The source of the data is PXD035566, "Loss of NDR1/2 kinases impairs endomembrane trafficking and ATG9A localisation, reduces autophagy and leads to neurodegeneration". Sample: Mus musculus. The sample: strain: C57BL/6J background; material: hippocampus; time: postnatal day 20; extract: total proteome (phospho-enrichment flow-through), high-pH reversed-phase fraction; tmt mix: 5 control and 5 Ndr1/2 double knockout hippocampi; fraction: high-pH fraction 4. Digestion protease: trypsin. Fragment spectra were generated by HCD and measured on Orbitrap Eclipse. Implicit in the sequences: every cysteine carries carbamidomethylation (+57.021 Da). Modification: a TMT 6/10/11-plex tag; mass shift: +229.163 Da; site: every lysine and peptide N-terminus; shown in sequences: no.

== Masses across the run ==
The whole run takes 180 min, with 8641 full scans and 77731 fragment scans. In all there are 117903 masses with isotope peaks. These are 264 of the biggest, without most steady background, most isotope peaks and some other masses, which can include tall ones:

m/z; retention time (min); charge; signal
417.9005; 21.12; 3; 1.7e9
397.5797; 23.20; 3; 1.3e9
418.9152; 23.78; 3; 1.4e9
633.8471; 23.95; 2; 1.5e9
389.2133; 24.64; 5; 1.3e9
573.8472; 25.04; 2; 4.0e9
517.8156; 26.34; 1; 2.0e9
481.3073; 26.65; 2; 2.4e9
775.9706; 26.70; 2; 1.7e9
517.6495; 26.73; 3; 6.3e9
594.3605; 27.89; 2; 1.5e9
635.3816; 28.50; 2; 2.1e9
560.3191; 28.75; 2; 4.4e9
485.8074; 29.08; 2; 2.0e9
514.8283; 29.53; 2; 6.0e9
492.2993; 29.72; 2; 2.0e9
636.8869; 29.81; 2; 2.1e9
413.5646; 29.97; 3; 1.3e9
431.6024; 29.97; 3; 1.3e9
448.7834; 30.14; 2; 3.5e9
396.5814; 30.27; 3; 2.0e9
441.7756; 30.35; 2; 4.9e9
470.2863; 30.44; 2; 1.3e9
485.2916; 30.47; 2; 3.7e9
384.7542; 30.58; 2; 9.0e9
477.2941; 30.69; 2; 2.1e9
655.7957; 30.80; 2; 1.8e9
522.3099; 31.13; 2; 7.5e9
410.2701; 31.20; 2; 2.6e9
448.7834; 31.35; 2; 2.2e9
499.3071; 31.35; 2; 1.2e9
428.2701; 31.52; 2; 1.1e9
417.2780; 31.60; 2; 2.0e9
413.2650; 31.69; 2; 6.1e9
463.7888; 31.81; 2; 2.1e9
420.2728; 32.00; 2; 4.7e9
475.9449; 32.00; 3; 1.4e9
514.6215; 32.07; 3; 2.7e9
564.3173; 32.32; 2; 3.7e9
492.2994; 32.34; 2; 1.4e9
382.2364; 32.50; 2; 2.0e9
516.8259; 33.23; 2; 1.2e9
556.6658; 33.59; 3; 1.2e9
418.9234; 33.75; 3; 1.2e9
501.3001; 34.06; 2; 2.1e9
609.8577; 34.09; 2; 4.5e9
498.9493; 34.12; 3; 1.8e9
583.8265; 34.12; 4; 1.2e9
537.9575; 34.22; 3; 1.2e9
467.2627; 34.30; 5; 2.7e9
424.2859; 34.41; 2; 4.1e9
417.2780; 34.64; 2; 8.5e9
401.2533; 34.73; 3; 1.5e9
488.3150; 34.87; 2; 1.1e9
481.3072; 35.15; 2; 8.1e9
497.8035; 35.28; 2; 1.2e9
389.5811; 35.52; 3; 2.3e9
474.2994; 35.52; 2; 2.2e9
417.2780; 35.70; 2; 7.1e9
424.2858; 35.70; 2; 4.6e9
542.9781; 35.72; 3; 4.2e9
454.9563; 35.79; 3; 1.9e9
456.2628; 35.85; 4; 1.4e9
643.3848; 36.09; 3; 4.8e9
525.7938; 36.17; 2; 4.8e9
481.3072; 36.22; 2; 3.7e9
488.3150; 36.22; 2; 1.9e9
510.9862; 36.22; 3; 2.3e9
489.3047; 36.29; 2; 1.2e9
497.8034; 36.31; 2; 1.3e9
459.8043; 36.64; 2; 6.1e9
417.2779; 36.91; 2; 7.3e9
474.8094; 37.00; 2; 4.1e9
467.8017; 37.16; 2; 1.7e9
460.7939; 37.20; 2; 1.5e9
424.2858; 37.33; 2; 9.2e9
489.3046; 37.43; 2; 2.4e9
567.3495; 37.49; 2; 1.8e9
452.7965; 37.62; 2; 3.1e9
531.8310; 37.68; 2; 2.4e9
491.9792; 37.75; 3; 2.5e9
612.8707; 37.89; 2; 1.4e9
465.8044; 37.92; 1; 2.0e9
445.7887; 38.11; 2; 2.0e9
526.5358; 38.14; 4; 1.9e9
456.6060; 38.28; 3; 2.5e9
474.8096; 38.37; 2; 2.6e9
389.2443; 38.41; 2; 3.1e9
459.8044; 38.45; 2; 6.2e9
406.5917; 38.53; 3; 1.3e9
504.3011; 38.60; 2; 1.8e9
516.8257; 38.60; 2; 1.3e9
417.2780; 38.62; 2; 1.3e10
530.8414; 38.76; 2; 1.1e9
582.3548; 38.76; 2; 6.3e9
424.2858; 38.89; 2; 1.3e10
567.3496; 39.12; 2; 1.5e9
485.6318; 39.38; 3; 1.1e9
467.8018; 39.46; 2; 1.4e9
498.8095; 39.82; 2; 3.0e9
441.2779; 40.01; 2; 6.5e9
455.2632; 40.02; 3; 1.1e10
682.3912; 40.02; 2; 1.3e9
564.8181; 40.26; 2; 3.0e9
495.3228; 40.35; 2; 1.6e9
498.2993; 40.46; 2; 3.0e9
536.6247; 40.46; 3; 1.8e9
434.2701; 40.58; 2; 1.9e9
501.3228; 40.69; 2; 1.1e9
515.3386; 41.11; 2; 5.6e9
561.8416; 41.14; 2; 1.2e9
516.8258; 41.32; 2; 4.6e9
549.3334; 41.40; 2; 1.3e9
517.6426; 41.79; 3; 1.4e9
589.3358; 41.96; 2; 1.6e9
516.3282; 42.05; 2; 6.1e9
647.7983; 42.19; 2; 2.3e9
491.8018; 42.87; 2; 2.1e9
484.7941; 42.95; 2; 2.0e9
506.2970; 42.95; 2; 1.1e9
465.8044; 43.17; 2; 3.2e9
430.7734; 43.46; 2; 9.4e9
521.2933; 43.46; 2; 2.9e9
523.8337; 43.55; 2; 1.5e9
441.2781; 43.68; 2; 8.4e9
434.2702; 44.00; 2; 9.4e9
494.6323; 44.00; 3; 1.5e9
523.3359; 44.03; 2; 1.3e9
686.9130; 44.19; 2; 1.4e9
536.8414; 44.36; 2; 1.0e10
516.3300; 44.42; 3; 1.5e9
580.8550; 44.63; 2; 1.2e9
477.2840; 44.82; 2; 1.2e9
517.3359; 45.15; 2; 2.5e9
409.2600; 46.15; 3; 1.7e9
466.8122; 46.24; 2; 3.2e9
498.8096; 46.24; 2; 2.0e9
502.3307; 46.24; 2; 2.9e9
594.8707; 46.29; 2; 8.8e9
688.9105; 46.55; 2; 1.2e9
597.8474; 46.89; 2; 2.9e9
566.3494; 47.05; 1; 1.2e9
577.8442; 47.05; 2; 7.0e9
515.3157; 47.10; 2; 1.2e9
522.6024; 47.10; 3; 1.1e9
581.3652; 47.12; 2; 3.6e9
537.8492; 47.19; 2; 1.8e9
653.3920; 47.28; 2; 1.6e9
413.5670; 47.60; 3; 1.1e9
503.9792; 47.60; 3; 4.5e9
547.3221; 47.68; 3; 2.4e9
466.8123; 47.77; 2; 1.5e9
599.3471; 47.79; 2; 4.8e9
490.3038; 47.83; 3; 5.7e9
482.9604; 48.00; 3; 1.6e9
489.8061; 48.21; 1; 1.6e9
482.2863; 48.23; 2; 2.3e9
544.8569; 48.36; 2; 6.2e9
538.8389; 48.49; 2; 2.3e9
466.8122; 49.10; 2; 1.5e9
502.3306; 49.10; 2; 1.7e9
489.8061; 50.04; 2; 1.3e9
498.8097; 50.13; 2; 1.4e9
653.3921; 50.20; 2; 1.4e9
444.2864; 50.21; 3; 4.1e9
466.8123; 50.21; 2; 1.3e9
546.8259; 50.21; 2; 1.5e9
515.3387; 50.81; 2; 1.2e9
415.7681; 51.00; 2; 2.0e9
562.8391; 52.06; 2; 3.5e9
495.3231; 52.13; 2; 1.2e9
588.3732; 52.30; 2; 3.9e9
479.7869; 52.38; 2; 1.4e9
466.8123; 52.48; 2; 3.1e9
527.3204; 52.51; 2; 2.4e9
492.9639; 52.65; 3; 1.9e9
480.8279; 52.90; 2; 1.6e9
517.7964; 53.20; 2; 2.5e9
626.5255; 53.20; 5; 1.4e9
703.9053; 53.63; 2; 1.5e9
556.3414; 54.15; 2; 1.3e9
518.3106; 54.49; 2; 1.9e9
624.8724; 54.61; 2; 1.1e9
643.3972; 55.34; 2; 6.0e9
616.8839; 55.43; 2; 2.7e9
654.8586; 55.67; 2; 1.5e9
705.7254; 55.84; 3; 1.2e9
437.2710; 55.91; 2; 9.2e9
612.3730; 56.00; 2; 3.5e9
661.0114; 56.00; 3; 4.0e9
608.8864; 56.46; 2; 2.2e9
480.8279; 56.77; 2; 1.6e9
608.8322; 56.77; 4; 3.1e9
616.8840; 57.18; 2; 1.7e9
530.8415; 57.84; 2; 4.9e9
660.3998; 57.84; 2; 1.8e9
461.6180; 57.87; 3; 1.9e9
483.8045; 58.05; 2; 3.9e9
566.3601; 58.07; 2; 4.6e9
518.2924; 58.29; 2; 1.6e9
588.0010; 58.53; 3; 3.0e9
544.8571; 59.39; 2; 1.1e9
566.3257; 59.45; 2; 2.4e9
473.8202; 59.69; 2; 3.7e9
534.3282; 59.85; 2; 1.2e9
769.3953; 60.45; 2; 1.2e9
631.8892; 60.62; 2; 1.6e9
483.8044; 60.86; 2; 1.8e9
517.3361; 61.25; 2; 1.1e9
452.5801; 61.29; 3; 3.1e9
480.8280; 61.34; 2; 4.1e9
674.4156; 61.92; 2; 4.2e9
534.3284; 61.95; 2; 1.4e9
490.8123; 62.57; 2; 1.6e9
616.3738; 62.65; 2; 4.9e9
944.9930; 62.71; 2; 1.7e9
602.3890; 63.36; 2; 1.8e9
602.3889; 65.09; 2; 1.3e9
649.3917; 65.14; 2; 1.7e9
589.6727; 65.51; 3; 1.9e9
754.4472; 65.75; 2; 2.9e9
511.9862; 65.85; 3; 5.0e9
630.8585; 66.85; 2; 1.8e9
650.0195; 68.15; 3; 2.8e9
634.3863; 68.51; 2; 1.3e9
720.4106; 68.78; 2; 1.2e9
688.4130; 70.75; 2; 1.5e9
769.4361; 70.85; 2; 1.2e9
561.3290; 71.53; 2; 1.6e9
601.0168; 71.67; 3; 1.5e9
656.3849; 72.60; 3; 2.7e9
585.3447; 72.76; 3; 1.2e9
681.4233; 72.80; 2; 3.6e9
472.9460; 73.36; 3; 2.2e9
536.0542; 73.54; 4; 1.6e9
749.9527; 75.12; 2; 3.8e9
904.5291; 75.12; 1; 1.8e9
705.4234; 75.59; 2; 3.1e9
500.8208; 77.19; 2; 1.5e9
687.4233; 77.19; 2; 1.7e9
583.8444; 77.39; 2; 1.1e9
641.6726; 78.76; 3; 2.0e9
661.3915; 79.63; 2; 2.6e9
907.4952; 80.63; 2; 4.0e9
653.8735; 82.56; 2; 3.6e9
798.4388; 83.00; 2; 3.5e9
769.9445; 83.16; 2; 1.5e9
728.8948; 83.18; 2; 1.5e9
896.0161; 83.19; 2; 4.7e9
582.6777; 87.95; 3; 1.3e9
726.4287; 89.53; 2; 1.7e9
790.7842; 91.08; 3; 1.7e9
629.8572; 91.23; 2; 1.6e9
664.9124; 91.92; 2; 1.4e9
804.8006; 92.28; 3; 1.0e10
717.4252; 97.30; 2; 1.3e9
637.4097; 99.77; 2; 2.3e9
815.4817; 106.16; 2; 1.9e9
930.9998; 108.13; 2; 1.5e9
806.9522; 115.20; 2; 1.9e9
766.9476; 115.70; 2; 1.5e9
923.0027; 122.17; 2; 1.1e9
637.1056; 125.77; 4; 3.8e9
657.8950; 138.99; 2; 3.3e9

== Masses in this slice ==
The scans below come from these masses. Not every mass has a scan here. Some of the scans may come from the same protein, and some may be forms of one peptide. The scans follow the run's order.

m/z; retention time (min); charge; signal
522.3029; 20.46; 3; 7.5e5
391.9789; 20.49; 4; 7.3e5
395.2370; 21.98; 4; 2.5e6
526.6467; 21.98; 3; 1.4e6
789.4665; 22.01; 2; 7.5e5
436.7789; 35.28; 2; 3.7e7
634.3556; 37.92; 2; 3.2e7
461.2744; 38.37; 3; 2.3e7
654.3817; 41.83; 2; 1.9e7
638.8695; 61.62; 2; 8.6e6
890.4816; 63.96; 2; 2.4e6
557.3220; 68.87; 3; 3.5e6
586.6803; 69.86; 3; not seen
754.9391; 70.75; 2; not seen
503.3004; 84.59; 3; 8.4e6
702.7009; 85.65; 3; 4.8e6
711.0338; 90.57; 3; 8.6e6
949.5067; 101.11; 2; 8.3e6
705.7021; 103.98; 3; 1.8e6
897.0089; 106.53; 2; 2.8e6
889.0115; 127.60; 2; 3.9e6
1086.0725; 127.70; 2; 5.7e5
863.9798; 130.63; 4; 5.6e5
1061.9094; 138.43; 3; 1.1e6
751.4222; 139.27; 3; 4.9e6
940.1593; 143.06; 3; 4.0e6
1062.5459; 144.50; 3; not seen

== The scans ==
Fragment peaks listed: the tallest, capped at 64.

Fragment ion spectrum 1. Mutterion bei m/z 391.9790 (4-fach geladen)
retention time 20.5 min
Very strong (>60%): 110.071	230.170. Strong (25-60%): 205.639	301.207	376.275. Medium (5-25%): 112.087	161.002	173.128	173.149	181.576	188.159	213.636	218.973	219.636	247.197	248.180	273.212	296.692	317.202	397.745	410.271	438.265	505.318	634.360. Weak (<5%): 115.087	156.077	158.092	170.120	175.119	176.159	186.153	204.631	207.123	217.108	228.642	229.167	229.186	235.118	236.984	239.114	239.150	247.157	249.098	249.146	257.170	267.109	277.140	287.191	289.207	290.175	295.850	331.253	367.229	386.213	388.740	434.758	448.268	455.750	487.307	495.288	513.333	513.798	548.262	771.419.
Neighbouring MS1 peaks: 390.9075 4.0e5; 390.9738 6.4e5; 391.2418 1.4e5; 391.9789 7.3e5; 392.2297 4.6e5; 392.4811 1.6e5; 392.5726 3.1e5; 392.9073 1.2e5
Proposed peptide: AHTVRHEEK, very high, 99%
Protein: Myc-associated zinc finger protein (Maz, P56671)
Peak labels:
110.071	H immonium
112.087	R-17 immonium
219.636	b2(2+)
230.170	cleaved tag
239.114	int(HT)
249.098	int(HE-18)
267.109	int(HE)
273.212	a1
301.207	b1
376.275	y1
386.213	y4(2+)
388.740	b5-18(2+)
397.745	b5(2+)
410.271	a2
438.265	b2
455.750	y5-17(2+)
487.307	y2-18
505.318	y2
513.798	y6(2+)
634.360	y3
771.419	y4

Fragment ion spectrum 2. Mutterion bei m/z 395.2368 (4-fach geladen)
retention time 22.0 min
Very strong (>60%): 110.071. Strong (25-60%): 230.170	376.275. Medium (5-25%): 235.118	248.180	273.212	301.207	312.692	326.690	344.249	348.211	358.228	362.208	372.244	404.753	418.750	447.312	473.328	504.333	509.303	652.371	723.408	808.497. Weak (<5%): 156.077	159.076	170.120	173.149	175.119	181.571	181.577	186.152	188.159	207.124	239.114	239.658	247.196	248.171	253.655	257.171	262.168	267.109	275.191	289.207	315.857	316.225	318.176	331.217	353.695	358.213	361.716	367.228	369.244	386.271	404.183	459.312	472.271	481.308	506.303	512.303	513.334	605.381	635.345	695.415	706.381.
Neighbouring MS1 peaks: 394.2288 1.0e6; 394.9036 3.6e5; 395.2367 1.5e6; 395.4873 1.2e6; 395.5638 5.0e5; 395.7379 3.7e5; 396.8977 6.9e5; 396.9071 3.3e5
Proposed peptide: RHEAIHTGAK, very high, 99%
Protein: Myc-associated zinc finger protein (Maz, P56671)
Peak labels:
110.071	H immonium
159.076	int(TG)
230.170	cleaved tag
239.114	int(HT)
253.655	b2-17(2+)
262.168	b2(2+)
267.109	int(HE)
318.176	b3-17(2+)
326.690	b3(2+)
353.695	b4-17(2+)
362.208	b4(2+)
376.275	y1
386.271	b1
418.750	b5(2+)
447.312	y2
504.333	y3
506.303	b2-17
605.381	y4
635.345	b3-17
652.371	b3
695.415	a4
706.381	b4-17
723.408	b4

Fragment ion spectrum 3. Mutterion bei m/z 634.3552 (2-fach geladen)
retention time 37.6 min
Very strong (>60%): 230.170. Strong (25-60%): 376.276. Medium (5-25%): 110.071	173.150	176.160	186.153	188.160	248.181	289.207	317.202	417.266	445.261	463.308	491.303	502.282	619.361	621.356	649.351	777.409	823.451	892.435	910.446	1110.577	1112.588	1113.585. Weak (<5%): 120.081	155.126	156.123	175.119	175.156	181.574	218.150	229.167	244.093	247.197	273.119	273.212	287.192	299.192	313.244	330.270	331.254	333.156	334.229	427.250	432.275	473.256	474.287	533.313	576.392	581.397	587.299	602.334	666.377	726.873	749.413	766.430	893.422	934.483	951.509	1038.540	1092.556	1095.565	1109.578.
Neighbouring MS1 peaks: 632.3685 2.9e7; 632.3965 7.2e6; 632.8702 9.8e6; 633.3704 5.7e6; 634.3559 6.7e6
Proposed peptide: SQGFQDK, very high, 99%
Protein: Islet cell autoantigen 1 (Ica1, P97411)
Peak labels:
120.081	F immonium
230.170	cleaved tag
289.207	a1
317.202	b1
333.156	int(QGF)
376.276	y1
417.266	a2
427.250	b2-18
445.261	b2
474.287	a3
491.303	y2
502.282	b3
602.334	y3-17
619.361	y3
621.356	a4
649.351	b4
749.413	a5
766.430	y4
777.409	b5
823.451	y5
892.435	b6
934.483	y6-17
951.509	y6

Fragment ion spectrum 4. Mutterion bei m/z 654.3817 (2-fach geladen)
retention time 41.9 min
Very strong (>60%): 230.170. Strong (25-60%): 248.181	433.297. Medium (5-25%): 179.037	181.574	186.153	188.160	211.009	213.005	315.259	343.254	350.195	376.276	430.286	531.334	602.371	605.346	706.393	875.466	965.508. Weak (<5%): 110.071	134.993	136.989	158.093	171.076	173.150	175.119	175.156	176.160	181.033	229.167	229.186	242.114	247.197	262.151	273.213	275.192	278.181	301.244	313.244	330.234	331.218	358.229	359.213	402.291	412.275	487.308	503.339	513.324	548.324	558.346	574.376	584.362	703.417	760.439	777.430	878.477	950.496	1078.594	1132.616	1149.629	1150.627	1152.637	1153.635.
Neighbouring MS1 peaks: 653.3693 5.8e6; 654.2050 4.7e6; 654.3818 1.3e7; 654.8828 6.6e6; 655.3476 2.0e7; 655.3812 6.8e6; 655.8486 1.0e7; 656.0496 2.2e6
Proposed peptide: ISTATGDGK, very high, 99%
Protein: Guanine nucleotide-binding protein G(olf) subunit alpha (Gnal, Q8CGK7)
Peak labels:
230.170	cleaved tag
315.259	a1
343.254	b1
376.276	y1
402.291	a2
412.275	b2-18
430.286	b2
433.297	y2
503.339	a3
513.324	b3-18
531.334	b3
548.324	y3
574.376	a4
584.362	b4-18
602.371	b4
605.346	y4
703.417	b5
706.393	y5
760.439	b6
777.430	y6
875.466	b7
878.477	y7
965.508	y8

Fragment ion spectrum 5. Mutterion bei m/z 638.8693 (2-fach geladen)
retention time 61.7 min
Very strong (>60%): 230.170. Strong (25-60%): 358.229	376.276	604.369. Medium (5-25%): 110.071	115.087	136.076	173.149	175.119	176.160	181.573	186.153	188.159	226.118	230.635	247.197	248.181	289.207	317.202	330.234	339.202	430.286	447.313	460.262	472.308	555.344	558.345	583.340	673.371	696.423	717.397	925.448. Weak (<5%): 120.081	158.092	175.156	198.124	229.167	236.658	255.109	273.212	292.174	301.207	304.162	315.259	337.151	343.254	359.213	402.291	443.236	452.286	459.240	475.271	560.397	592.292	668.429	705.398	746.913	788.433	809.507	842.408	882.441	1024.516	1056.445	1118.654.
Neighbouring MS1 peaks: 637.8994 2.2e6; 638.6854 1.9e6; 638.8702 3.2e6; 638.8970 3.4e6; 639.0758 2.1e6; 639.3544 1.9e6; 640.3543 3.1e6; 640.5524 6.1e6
Proposed peptide: SLQDPMK, high, 95%
Protein: Islet cell autoantigen 1 (Ica1, P97411)
Peak labels:
230.170	cleaved tag
289.207	a1
317.202	b1
376.276	y1
402.291	a2
430.286	b2
558.345	b3
604.369	y3
673.371	b4
Further peaks fit a co-eluting peptide: QPQLIVM[Oxidation]GNLDRER [z=3] - y1 175.119, y2 304.162, y3 460.262, b3 583.340, b4 696.423, b5 809.507

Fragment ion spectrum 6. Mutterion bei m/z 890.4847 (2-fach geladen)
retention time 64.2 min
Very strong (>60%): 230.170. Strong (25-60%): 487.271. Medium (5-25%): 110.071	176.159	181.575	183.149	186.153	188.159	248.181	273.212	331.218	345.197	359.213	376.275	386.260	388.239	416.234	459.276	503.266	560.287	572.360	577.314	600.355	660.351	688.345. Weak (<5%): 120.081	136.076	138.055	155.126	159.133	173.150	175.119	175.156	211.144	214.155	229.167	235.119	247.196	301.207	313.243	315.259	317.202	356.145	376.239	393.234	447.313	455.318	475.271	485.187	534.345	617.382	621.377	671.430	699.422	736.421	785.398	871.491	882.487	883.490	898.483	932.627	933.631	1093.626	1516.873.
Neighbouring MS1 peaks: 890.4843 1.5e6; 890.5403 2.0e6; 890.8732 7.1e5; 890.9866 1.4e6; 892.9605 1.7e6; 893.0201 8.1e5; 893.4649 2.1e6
Proposed peptide: DASGQPIFNSSAK, very high, 99%
Protein: NF-kappa-B-repressing factor (Nkrf, Q8BY02)
Peak labels:
120.081	F immonium
230.170	cleaved tag
317.202	a1
345.197	b1
376.275	y1
388.239	a2
416.234	b2
447.313	y2
475.271	a3
503.266	b3
534.345	y3
560.287	b4
621.377	y4
660.351	a5
688.345	b5
785.398	b6
882.487	y6
898.483	b7

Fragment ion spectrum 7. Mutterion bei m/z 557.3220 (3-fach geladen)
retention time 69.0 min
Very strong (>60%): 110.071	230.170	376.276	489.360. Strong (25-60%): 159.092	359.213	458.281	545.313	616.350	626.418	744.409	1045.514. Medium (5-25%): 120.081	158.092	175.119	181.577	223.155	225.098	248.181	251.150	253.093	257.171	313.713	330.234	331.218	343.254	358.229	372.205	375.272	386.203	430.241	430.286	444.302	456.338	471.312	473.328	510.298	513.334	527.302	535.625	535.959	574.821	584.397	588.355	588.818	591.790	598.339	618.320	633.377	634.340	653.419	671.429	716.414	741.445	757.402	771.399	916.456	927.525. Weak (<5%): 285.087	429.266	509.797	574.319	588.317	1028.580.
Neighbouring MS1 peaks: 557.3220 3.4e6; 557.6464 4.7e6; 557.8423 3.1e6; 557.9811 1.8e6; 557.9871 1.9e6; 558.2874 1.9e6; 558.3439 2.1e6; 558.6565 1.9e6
Proposed peptide: QLISLEDEHK, very high, 99%
Protein: Islet cell autoantigen 1 (Ica1, P97411)
Peak labels:
110.071	H immonium
230.170	cleaved tag
257.171	y2(2+)
330.234	a1
358.229	b1
376.276	y1
471.312	b2
513.334	y2
584.397	b3
653.419	b4-18
671.429	b4
757.402	y4
1028.580	b7
Further peaks fit a co-eluting peptide: EVSAQWDHLK [z=3] - b2 458.281, y2 489.360, b3 545.313, b4 616.350, y3 626.418, y4 741.445, b5 744.409, y5 927.525, b7 1045.514

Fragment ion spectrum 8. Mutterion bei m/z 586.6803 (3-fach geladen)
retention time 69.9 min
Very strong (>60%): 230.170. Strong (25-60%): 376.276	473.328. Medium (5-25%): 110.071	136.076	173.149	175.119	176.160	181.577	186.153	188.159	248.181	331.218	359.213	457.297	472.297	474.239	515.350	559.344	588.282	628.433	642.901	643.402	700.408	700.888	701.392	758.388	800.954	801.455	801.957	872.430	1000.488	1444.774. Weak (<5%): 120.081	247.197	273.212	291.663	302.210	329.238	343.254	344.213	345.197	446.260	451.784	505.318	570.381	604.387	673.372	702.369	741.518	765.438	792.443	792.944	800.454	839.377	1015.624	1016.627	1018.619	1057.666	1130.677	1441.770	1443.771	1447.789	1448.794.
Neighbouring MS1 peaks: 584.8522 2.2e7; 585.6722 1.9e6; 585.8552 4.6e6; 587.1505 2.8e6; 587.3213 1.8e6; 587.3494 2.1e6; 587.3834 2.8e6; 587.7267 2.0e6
Proposed peptide: EDNIGNQLLRK, very high, 99%
Protein: NF-kappa-B-repressing factor (Nkrf, Q8BY02)
Peak labels:
230.170	cleaved tag
331.218	a1
359.213	b1
376.276	y1
474.239	b2
515.350	y2-17
588.282	b3
628.433	y3-17
642.901	y9(2+)
700.408	y10(2+)
741.518	y4-17
758.388	b5
872.430	b6
1000.488	b7
1057.666	y7

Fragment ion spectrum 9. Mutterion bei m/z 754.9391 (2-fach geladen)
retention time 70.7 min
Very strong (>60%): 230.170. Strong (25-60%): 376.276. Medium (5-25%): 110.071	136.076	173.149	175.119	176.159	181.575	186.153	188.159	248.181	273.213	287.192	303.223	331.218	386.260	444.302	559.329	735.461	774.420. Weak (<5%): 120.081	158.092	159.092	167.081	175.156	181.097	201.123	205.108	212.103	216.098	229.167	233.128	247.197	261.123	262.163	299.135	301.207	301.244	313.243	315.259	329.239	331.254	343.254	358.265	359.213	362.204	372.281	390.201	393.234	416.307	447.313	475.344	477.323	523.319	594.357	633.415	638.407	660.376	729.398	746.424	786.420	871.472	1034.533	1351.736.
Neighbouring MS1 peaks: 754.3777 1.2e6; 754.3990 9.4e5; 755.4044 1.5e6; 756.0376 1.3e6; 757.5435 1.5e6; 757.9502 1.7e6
Proposed peptide: TLDTNPYVK, very high, 99%
Protein: Mitochondrial inner membrane protease ATP23 homolog (Atp23, Q9CWQ3)
Peak labels:
136.076	Y immonium
230.170	cleaved tag
303.223	a1
331.218	b1
358.265	y1-18
376.276	y1
416.307	a2
444.302	b2
475.344	y2
559.329	b3
638.407	y3
660.376	b4
735.461	y4
746.424	p-17(2+)
774.420	b5
871.472	b6
1034.533	b7

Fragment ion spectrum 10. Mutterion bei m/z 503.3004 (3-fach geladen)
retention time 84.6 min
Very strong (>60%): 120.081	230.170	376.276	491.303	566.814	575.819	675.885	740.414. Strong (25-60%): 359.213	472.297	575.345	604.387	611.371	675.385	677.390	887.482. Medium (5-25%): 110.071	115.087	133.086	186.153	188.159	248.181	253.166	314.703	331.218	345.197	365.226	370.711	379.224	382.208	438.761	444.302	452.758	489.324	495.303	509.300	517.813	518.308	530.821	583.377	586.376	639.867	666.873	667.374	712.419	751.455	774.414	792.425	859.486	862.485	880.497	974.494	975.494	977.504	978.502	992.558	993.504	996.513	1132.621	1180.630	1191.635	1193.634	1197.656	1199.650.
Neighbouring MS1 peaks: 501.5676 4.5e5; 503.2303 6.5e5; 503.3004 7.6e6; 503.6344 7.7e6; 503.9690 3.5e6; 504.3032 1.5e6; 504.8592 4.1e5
Proposed peptide: ELREFLDK, very high, 99%
Protein: Vacuolar protein sorting-associated protein 33A (Vps33a, Q9D2N9)
Peak labels:
120.081	F immonium
230.170	cleaved tag
314.703	b3(2+)
331.218	a1
359.213	b1
370.711	b4-17(2+)
376.276	y1
379.224	b4(2+)
444.302	a2
452.758	b5(2+)
472.297	b2
491.303	y2
509.300	b6(2+)
566.814	b7(2+)
575.345	y7(2+)
586.376	y3-18
604.387	y3
611.371	b3-17
740.414	b4-17
751.455	y4
862.485	y5-18
880.497	y5
887.482	b5-17
1132.621	b7

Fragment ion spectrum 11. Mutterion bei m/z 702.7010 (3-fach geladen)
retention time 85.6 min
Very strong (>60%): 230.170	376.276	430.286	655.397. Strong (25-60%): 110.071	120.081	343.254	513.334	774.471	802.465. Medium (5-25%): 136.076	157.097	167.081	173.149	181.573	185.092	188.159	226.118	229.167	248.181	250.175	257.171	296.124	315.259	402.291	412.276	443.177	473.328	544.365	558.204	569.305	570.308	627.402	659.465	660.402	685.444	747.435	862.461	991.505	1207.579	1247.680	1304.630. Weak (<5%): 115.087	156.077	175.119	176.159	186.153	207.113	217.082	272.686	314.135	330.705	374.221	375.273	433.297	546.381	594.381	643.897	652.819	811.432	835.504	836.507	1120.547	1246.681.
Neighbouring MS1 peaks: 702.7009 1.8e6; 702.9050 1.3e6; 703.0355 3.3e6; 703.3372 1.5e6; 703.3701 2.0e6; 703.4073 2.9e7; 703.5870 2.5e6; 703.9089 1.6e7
Proposed peptide: LSPQFPSEEDSFHK, very high, 99%
Protein: Translation initiation factor eIF2B subunit beta (Eif2b2, Q99LD9)
Peak labels:
110.071	H immonium
120.081	F immonium
157.097	int(SP-28)
167.081	int(SP-18)
185.092	int(SP)
217.082	int(SE)
226.118	int(PQ)
230.170	cleaved tag
257.171	y2(2+)
296.124	int(PSE-18)
314.135	int(PSE)
315.259	a1
330.705	y3(2+)
343.254	b1
374.221	y4(2+)
376.276	y1
402.291	a2
412.276	b2-18
430.286	b2
443.177	int(PSEE)
513.334	y2
558.204	int(PSEED)
627.402	a4
652.819	y9(2+)
655.397	b4
660.402	y3
747.435	y4
774.471	a5
802.465	b5
862.461	y5
991.505	y6
1120.547	y7
1207.579	y8
1304.630	y9

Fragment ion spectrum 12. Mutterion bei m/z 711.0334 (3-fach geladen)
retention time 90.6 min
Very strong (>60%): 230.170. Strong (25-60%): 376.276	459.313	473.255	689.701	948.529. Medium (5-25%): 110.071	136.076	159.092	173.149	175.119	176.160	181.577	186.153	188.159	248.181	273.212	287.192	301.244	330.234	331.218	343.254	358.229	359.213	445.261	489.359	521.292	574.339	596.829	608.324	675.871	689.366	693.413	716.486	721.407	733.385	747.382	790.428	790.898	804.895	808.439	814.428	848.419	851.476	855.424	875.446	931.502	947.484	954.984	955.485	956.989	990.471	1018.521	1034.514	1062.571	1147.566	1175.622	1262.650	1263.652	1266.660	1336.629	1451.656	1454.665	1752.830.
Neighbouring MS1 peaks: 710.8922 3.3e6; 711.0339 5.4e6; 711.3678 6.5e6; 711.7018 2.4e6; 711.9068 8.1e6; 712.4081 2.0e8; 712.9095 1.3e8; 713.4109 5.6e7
Proposed peptide: GAYSLSIRDWDDM[Oxidation]K, very high, 99%
Protein: Tyrosine-protein kinase Fyn (Fyn, P39688)
Peak labels:
136.076	Y immonium
159.092	W immonium
230.170	cleaved tag
287.192	b1
330.234	a2
358.229	b2
376.276	y1
459.313	y2-64
521.292	b3
574.339	y3-64
596.829	b9(2+)
608.324	b4
689.366	y4-64
689.701	p-64(3+)
693.413	a5
721.407	b5
747.382	b11(2+)
790.428	b6-18
804.895	b12(2+)
808.439	b6
875.446	y5-64
990.471	y6-64
1175.622	b9-17
Further peaks fit a co-eluting peptide: TVSSEDVAEMHNILK [z=3] - y2 489.359, y4 716.486, b6 848.419, b7 947.484, b8 1018.521, b9 1147.566

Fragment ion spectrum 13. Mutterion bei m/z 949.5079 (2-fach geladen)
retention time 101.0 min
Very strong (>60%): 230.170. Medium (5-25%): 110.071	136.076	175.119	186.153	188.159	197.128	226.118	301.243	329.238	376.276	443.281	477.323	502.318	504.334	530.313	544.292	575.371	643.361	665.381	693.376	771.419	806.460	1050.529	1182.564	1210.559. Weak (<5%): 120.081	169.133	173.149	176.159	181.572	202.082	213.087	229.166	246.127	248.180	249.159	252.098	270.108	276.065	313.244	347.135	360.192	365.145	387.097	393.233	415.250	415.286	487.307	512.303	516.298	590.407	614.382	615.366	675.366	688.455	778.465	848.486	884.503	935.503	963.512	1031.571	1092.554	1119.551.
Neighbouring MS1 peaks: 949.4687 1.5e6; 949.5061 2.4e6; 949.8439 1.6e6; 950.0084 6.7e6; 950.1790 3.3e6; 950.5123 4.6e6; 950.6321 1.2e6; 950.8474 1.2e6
Proposed peptide: VNSYIEDCIAQK, very high, 99%
Protein: Vacuolar protein sorting-associated protein 33A (Vps33a, Q9D2N9)
Peak labels:
136.076	Y immonium
202.082	int(NS)
230.170	cleaved tag
276.065	int(DC)
301.243	a1
329.238	b1
347.135	int(NSY-18)
365.145	int(NSY)
376.276	y1
415.286	a2
443.281	b2
487.307	y2-17
502.318	a3
504.334	y2
512.303	b3-18
530.313	b3
575.371	y3
665.381	a4
675.366	b4-18
688.455	y4
693.376	b4
778.465	a5
806.460	b5
848.486	y5
935.503	b6
963.512	y6
1050.529	b7
1092.554	y7
1182.564	a8
1210.559	b8

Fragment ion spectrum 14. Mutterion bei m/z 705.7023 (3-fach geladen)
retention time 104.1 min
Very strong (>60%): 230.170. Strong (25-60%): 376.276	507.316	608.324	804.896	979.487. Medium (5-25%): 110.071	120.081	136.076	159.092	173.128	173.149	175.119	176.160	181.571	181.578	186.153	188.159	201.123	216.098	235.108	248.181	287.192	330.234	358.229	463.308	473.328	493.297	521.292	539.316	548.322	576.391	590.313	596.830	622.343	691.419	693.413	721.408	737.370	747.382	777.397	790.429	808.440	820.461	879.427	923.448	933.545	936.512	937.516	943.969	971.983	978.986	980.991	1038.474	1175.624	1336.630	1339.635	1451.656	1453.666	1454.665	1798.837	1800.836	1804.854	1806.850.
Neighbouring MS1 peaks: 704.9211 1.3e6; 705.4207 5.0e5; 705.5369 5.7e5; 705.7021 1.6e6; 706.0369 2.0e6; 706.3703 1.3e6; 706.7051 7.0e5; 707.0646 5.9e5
Compared with scan 12, this peptide measures about 15.99 Da lighter. Shared peaks include scan 12's b3, b4, b5, b6, b9(2+), b11(2+), b12(2+) and y1.
Proposed peptide: GAYSLSIRDWDDMK, very high, 99%
Protein: Tyrosine-protein kinase Fyn (Fyn, P39688)
Peak labels:
136.076	Y immonium
159.092	W immonium
173.128	int(SL-28)
201.123	int(SL)
230.170	cleaved tag
235.108	int(AY)
287.192	b1
330.234	a2
358.229	b2
376.276	y1
493.297	a3
507.316	y2
521.292	b3
539.316	b8(2+)
590.313	b4-18
596.830	b9(2+)
608.324	b4
622.343	y3
693.413	a5
721.408	b5
737.370	y4
747.382	b11(2+)
790.429	b6-18
804.896	b12(2+)
808.440	b6
923.448	y5
1038.474	y6
1175.624	b9-17

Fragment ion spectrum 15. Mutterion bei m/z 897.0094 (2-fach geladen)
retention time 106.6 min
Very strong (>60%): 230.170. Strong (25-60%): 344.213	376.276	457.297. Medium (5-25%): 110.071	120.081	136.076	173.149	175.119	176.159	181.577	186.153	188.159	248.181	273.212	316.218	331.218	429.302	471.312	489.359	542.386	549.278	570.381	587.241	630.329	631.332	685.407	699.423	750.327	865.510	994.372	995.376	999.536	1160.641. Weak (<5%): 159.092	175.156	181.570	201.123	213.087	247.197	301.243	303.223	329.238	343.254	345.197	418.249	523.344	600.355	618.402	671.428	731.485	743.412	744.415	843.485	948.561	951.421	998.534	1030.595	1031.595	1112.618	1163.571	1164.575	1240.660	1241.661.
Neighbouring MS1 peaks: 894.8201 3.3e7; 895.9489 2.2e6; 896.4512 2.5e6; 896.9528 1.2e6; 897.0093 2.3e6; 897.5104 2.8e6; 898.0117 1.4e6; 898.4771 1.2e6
Proposed peptide: NLIEM[Oxidation]SELEIK, very high, 99%
Protein: Sorting nexin-5 (Snx5, Q9D8U8)
Peak labels:
230.170	cleaved tag
316.218	a1
344.213	b1
376.276	y1
429.302	a2
457.297	b2
489.359	y2
542.386	a3
570.381	b3
618.402	y3
671.428	a4
699.423	b4
731.485	y4
998.534	b7-64
1030.595	y7-64
1240.660	b9-64
1241.661	b9-64 13C

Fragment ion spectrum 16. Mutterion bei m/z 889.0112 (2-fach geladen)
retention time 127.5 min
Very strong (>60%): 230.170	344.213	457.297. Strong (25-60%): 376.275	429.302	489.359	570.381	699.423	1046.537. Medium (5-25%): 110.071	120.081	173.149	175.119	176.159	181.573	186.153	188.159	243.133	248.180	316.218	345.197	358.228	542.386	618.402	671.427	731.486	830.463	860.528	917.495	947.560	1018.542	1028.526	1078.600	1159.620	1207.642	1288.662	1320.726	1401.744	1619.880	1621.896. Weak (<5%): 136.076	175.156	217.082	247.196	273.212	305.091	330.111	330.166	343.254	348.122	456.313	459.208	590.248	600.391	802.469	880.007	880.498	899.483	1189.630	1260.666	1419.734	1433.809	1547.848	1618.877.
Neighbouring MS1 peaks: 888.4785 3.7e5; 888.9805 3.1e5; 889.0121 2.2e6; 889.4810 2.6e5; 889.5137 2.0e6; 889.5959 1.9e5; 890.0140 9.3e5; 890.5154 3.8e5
Compared with scan 15, this peptide measures about 16.00 Da lighter. The peaks in common include scan 15's b1, b2, b3, b4, y1, y2, y3 and y4.
Proposed peptide: NLIEMSELEIK, very high, 99%
Protein: Sorting nexin-5 (Snx5, Q9D8U8)
Peak labels:
217.082	int(SE)
230.170	cleaved tag
243.133	int(IE)
316.218	a1
330.111	int(EMS-18)
330.166	int(SEL)
344.213	b1
348.122	int(EMS)
376.275	y1
429.302	a2
457.297	b2
459.208	int(SELE)
489.359	y2
542.386	a3
570.381	b3
600.391	y3-18
618.402	y3
671.427	a4
699.423	b4
731.486	y4
802.469	a5
830.463	b5
860.528	y5
880.007	p-18(2+)
880.498	p-17(2+)
899.483	b6-18
917.495	b6
947.560	y6
1018.542	a7
1028.526	b7-18
1046.537	b7
1078.600	y7
1159.620	b8
1189.630	y8-18
1207.642	y8
1260.666	a9
1288.662	b9
1320.726	y9
1401.744	b10
1433.809	y10

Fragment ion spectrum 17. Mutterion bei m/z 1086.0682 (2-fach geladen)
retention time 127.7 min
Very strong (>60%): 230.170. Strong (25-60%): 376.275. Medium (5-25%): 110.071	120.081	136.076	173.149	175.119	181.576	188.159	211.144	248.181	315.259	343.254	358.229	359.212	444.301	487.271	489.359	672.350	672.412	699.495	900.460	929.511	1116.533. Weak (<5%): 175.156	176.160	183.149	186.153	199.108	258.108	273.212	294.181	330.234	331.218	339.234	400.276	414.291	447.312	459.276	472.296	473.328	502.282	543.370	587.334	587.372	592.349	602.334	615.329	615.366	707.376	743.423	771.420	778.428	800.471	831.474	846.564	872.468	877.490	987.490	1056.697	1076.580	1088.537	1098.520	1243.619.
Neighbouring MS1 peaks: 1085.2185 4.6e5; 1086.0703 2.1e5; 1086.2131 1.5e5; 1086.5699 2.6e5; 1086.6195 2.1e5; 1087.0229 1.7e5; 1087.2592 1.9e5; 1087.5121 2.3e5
Proposed peptide: LTVEQEFMSGIDTDK, very high, 99%
Protein: Vacuolar protein sorting-associated protein 33A (Vps33a, Q9D2N9)
Peak labels:
120.081	F immonium
230.170	cleaved tag
315.259	a1
343.254	b1
376.275	y1
444.301	b2
543.370	b3
592.349	y3
672.412	b4
707.376	y4
800.471	b5
929.511	b6
1076.580	b7

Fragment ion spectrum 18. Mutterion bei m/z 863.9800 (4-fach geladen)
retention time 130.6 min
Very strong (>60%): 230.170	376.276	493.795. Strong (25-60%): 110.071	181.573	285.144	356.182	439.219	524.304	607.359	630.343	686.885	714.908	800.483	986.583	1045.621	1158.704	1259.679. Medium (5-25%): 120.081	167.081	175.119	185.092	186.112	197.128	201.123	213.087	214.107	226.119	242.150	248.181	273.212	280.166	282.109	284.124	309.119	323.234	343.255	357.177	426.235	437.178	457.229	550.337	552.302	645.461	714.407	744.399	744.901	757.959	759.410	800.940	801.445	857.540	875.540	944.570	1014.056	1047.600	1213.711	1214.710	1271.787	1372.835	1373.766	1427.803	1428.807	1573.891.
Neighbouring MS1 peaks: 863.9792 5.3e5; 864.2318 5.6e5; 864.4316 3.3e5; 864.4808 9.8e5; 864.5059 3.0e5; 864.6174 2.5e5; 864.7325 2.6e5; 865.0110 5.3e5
Proposed peptide: LRSVSVDLNVDPSLQIDIPDALSERDK, high, 90%
Protein: Sorting nexin-5 (Snx5, Q9D8U8)
Peak labels:
230.170	cleaved tag
284.124	int(PDA)
343.255	b1
357.177	int(QID)
376.276	y1
426.235	int(PSLQ)
493.795	b7(2+)
524.304	y7(2+)
550.337	b8(2+)
607.359	b9(2+)
630.343	y9(2+)
686.885	y10(2+)
714.407	b11(2+)
714.908	b11(2+) 13C
744.399	y11(2+)
744.901	y11(2+) 13C
800.940	y12(2+)
801.445	y12(2+) 13C
986.583	b7
1047.600	y7
1213.711	b9
1214.710	b9 13C
1259.679	y9
1427.803	b11
1428.807	b11 13C

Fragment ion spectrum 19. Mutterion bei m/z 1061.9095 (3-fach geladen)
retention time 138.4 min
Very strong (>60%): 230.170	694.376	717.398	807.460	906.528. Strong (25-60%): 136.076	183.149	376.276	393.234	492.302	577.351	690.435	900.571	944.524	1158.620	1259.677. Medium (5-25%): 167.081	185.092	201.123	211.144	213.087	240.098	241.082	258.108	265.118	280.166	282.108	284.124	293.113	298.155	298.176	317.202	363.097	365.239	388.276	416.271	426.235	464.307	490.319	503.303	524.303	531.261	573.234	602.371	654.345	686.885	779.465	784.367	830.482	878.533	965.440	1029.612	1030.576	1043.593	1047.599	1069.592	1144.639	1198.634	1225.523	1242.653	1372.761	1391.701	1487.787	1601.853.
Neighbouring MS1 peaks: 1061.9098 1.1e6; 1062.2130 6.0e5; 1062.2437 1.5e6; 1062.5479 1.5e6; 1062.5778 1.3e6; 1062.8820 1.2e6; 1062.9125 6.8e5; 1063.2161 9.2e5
Compared with scan 18, this peptide measures about 269.18 Da lighter. Recurring here: scan 18's y1, y7, y7(2+), y9 and y10(2+). Moved by the same mass: that scan's b7 to 717.398 (b5 here), b9 to 944.524 (b7 here), b11 to 1158.620 (b9 here).
Proposed peptide: SVSVDLNVDPSLQIDIPDALSERDK, very high, 99%
Protein: Sorting nexin-5 (Snx5, Q9D8U8)
Peak labels:
230.170	cleaved tag
280.166	int(PSL-18)
284.124	int(PDA)
298.176	int(PSL)
317.202	b1
376.276	y1
388.276	a2
416.271	b2
426.235	int(PSLQ)
503.303	b3
524.303	y7(2+)
602.371	b4
654.345	int(PSLQID)
686.885	y10(2+)
717.398	b5
830.482	b6
944.524	b7
1030.576	y7-17
1043.593	b8
1047.599	y7
1158.620	b9
1242.653	y9-17
1259.677	y9
1372.761	y10
1487.787	y11

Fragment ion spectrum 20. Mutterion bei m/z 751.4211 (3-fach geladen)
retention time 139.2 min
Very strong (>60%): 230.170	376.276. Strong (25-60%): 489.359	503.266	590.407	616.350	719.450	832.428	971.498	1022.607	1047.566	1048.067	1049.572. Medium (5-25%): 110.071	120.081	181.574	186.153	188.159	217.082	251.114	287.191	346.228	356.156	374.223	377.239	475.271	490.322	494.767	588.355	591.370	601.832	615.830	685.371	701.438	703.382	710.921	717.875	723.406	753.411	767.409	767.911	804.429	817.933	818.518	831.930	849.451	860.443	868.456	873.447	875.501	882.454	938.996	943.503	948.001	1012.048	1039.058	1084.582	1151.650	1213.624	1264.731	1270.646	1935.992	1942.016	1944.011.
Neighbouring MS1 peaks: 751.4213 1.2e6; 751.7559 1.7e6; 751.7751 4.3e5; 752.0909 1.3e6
Proposed peptide: GSELSERIEGFVETLK, very high, 99%
Protein: Translation initiation factor eIF2B subunit beta (Eif2b2, Q99LD9)
Peak labels:
120.081	F immonium
217.082	int(SE)
230.170	cleaved tag
287.191	b1
346.228	a2
374.223	b2
376.276	y1
475.271	a3
489.359	y2
494.767	b7(2+)
503.266	b3
588.355	a4
590.407	y3
615.830	b9(2+)
616.350	b4
685.371	b5-18
701.438	y4-18
703.382	b5
710.921	y10(2+)
717.875	b11(2+)
719.450	y4
767.409	b12(2+)
767.911	b12(2+) 13C
804.429	a6
818.518	y5
831.930	b13(2+)
832.428	b6
873.447	b14-18(2+)
875.501	y13(2+)
882.454	b14(2+)
938.996	b15(2+)
971.498	b7-17
1022.607	y7
1084.582	b8-17
1151.650	y8
1213.624	b9-17
1264.731	y9
1270.646	b10-17

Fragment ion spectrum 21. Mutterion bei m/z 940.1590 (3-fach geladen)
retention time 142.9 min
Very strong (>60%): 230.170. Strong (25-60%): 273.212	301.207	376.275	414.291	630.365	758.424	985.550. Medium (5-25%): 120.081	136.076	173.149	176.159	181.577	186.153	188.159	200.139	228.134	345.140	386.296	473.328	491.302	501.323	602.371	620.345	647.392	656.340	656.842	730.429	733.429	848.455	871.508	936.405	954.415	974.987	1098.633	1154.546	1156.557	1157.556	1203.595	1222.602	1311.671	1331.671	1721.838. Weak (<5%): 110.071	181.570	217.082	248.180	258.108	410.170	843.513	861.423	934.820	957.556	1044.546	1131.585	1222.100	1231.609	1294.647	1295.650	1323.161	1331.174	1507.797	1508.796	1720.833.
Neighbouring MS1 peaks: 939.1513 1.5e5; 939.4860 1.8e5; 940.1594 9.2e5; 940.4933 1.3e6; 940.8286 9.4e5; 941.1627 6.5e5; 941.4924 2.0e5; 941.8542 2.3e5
Proposed peptide: ALSEQINIFFDYSGRDLEDK, very high, 99%
Protein: Cytoplasmic dynein 1 intermediate chain 2 (Dync1i2, O88487)
Peak labels:
120.081	F immonium
136.076	Y immonium
200.139	int(IN-28)
217.082	int(SE)
228.134	int(IN)
230.170	cleaved tag
258.108	int(EQ)
273.212	a1
301.207	b1
345.140	int(SEQ)
376.275	y1
386.296	a2
410.170	int(FFD)
414.291	b2
473.328	a3
491.302	y2
501.323	b3
602.371	a4
620.345	y3
630.365	b4
656.340	y9(2+)
656.842	y9(2+) 13C
730.429	a5
733.429	y4
758.424	b5
843.513	a6
848.455	y5
871.508	b6
957.556	a7
985.550	b7
1044.546	y7-17
1098.633	b8
1131.585	y8-17
1222.100	b19(2+)
1222.602	b19(2+) 13C
1294.647	y9-17
1295.650	y9-17 13C
1311.671	y9
1507.797	b11
1508.796	b11 13C
1720.833	y12
1721.838	y12 13C

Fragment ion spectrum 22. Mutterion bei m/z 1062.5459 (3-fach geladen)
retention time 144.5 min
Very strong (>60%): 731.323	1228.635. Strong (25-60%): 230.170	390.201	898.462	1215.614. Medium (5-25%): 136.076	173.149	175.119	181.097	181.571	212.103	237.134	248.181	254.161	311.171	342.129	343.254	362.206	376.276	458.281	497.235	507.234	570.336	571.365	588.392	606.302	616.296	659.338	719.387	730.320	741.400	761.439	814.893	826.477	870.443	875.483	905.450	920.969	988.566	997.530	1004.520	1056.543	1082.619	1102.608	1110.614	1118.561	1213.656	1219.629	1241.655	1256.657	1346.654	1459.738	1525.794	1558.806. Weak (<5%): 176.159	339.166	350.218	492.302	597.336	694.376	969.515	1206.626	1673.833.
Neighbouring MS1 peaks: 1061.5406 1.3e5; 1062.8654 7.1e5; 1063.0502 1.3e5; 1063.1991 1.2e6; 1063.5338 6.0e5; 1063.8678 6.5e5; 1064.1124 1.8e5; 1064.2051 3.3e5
Proposed peptide: LDLW[Trp->Kynurenin]NLNNDTEVPTASISVEGNPALNR, high, 90%
Protein: Cytoplasmic dynein 1 intermediate chain 2 (Dync1i2, O88487)
Peak labels:
175.119	y1
230.170	cleaved tag
343.254	b1
458.281	b2
570.336	y5
571.365	b3
741.400	y7
761.439	b4
870.443	y8
875.483	b5
969.515	y9
988.566	b6
1056.543	y10
1102.608	b7
1256.657	y12
1525.794	y15

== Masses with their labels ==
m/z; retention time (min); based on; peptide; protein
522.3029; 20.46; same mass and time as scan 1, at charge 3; AHTVRHEEK; Maz
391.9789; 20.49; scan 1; AHTVRHEEK; Maz
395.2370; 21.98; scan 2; RHEAIHTGAK; Maz
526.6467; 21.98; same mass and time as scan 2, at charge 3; RHEAIHTGAK; Maz
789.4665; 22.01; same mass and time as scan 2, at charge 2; RHEAIHTGAK; Maz
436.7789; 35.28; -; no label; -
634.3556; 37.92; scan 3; SQGFQDK; Ica1
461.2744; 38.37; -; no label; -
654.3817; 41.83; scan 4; ISTATGDGK; Gnal
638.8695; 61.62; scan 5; SLQDPMK; Ica1
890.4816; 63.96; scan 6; DASGQPIFNSSAK; Nkrf
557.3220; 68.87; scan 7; QLISLEDEHK; Ica1
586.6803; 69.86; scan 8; EDNIGNQLLRK; Nkrf
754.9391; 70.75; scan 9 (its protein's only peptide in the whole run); TLDTNPYVK; Atp23 (rests on one peptide)
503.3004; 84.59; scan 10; ELREFLDK; Vps33a
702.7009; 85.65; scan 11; LSPQFPSEEDSFHK; Eif2b2
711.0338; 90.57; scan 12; GAYSLSIRDWDDM[Oxidation]K; Fyn
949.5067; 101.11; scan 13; VNSYIEDCIAQK; Vps33a
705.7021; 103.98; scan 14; GAYSLSIRDWDDMK; Fyn
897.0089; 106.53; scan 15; NLIEM[Oxidation]SELEIK; Snx5
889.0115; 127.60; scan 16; NLIEMSELEIK; Snx5
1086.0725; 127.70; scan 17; LTVEQEFMSGIDTDK; Vps33a
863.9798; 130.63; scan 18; LRSVSVDLNVDPSLQIDIPDALSERDK; Snx5
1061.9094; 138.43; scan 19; SVSVDLNVDPSLQIDIPDALSERDK; Snx5
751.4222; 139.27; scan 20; GSELSERIEGFVETLK; Eif2b2
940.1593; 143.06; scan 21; ALSEQINIFFDYSGRDLEDK; Dync1i2
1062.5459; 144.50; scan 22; LDLW[Trp->Kynurenin]NLNNDTEVPTASISVEGNPALNR; Dync1i2

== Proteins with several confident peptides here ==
- Scans 1 and 2: 2 peptides of Myc-associated zinc finger protein (Maz, P56671). These scans cover residues 207-216 and 383-391 of its 477 residues.
- Scans 3, 5 and 7: 3 peptides of Islet cell autoantigen 1 (Ica1, P97411). These scans cover residues 99-105, 268-274 and 299-308 of its 478 residues.
- Scans 6 and 8: 2 peptides of NF-kappa-B-repressing factor (Nkrf, Q8BY02). These scans cover residues 323-335 and 551-561 of its 690 residues.
- Scans 10, 13 and 17: 3 peptides of Vacuolar protein sorting-associated protein 33A (Vps33a, Q9D2N9). These scans cover residues 22-29 and 376-402 of its 598 residues.
- Scans 11 and 20: 2 peptides of Translation initiation factor eIF2B subunit beta (Eif2b2, Q99LD9). These scans cover residues 8-23 and 274-287 of its 351 residues.
- Scans 15, 16, 18 and 19: 3 peptides of Sorting nexin-5 (Snx5, Q9D8U8). These scans cover residues 18-44 and 375-385 of its 404 residues.
- Scans 21 and 22: 2 peptides of Cytoplasmic dynein 1 intermediate chain 2 (Dync1i2, O88487). These scans cover residues 210-229 and 523-549 of its 612 residues.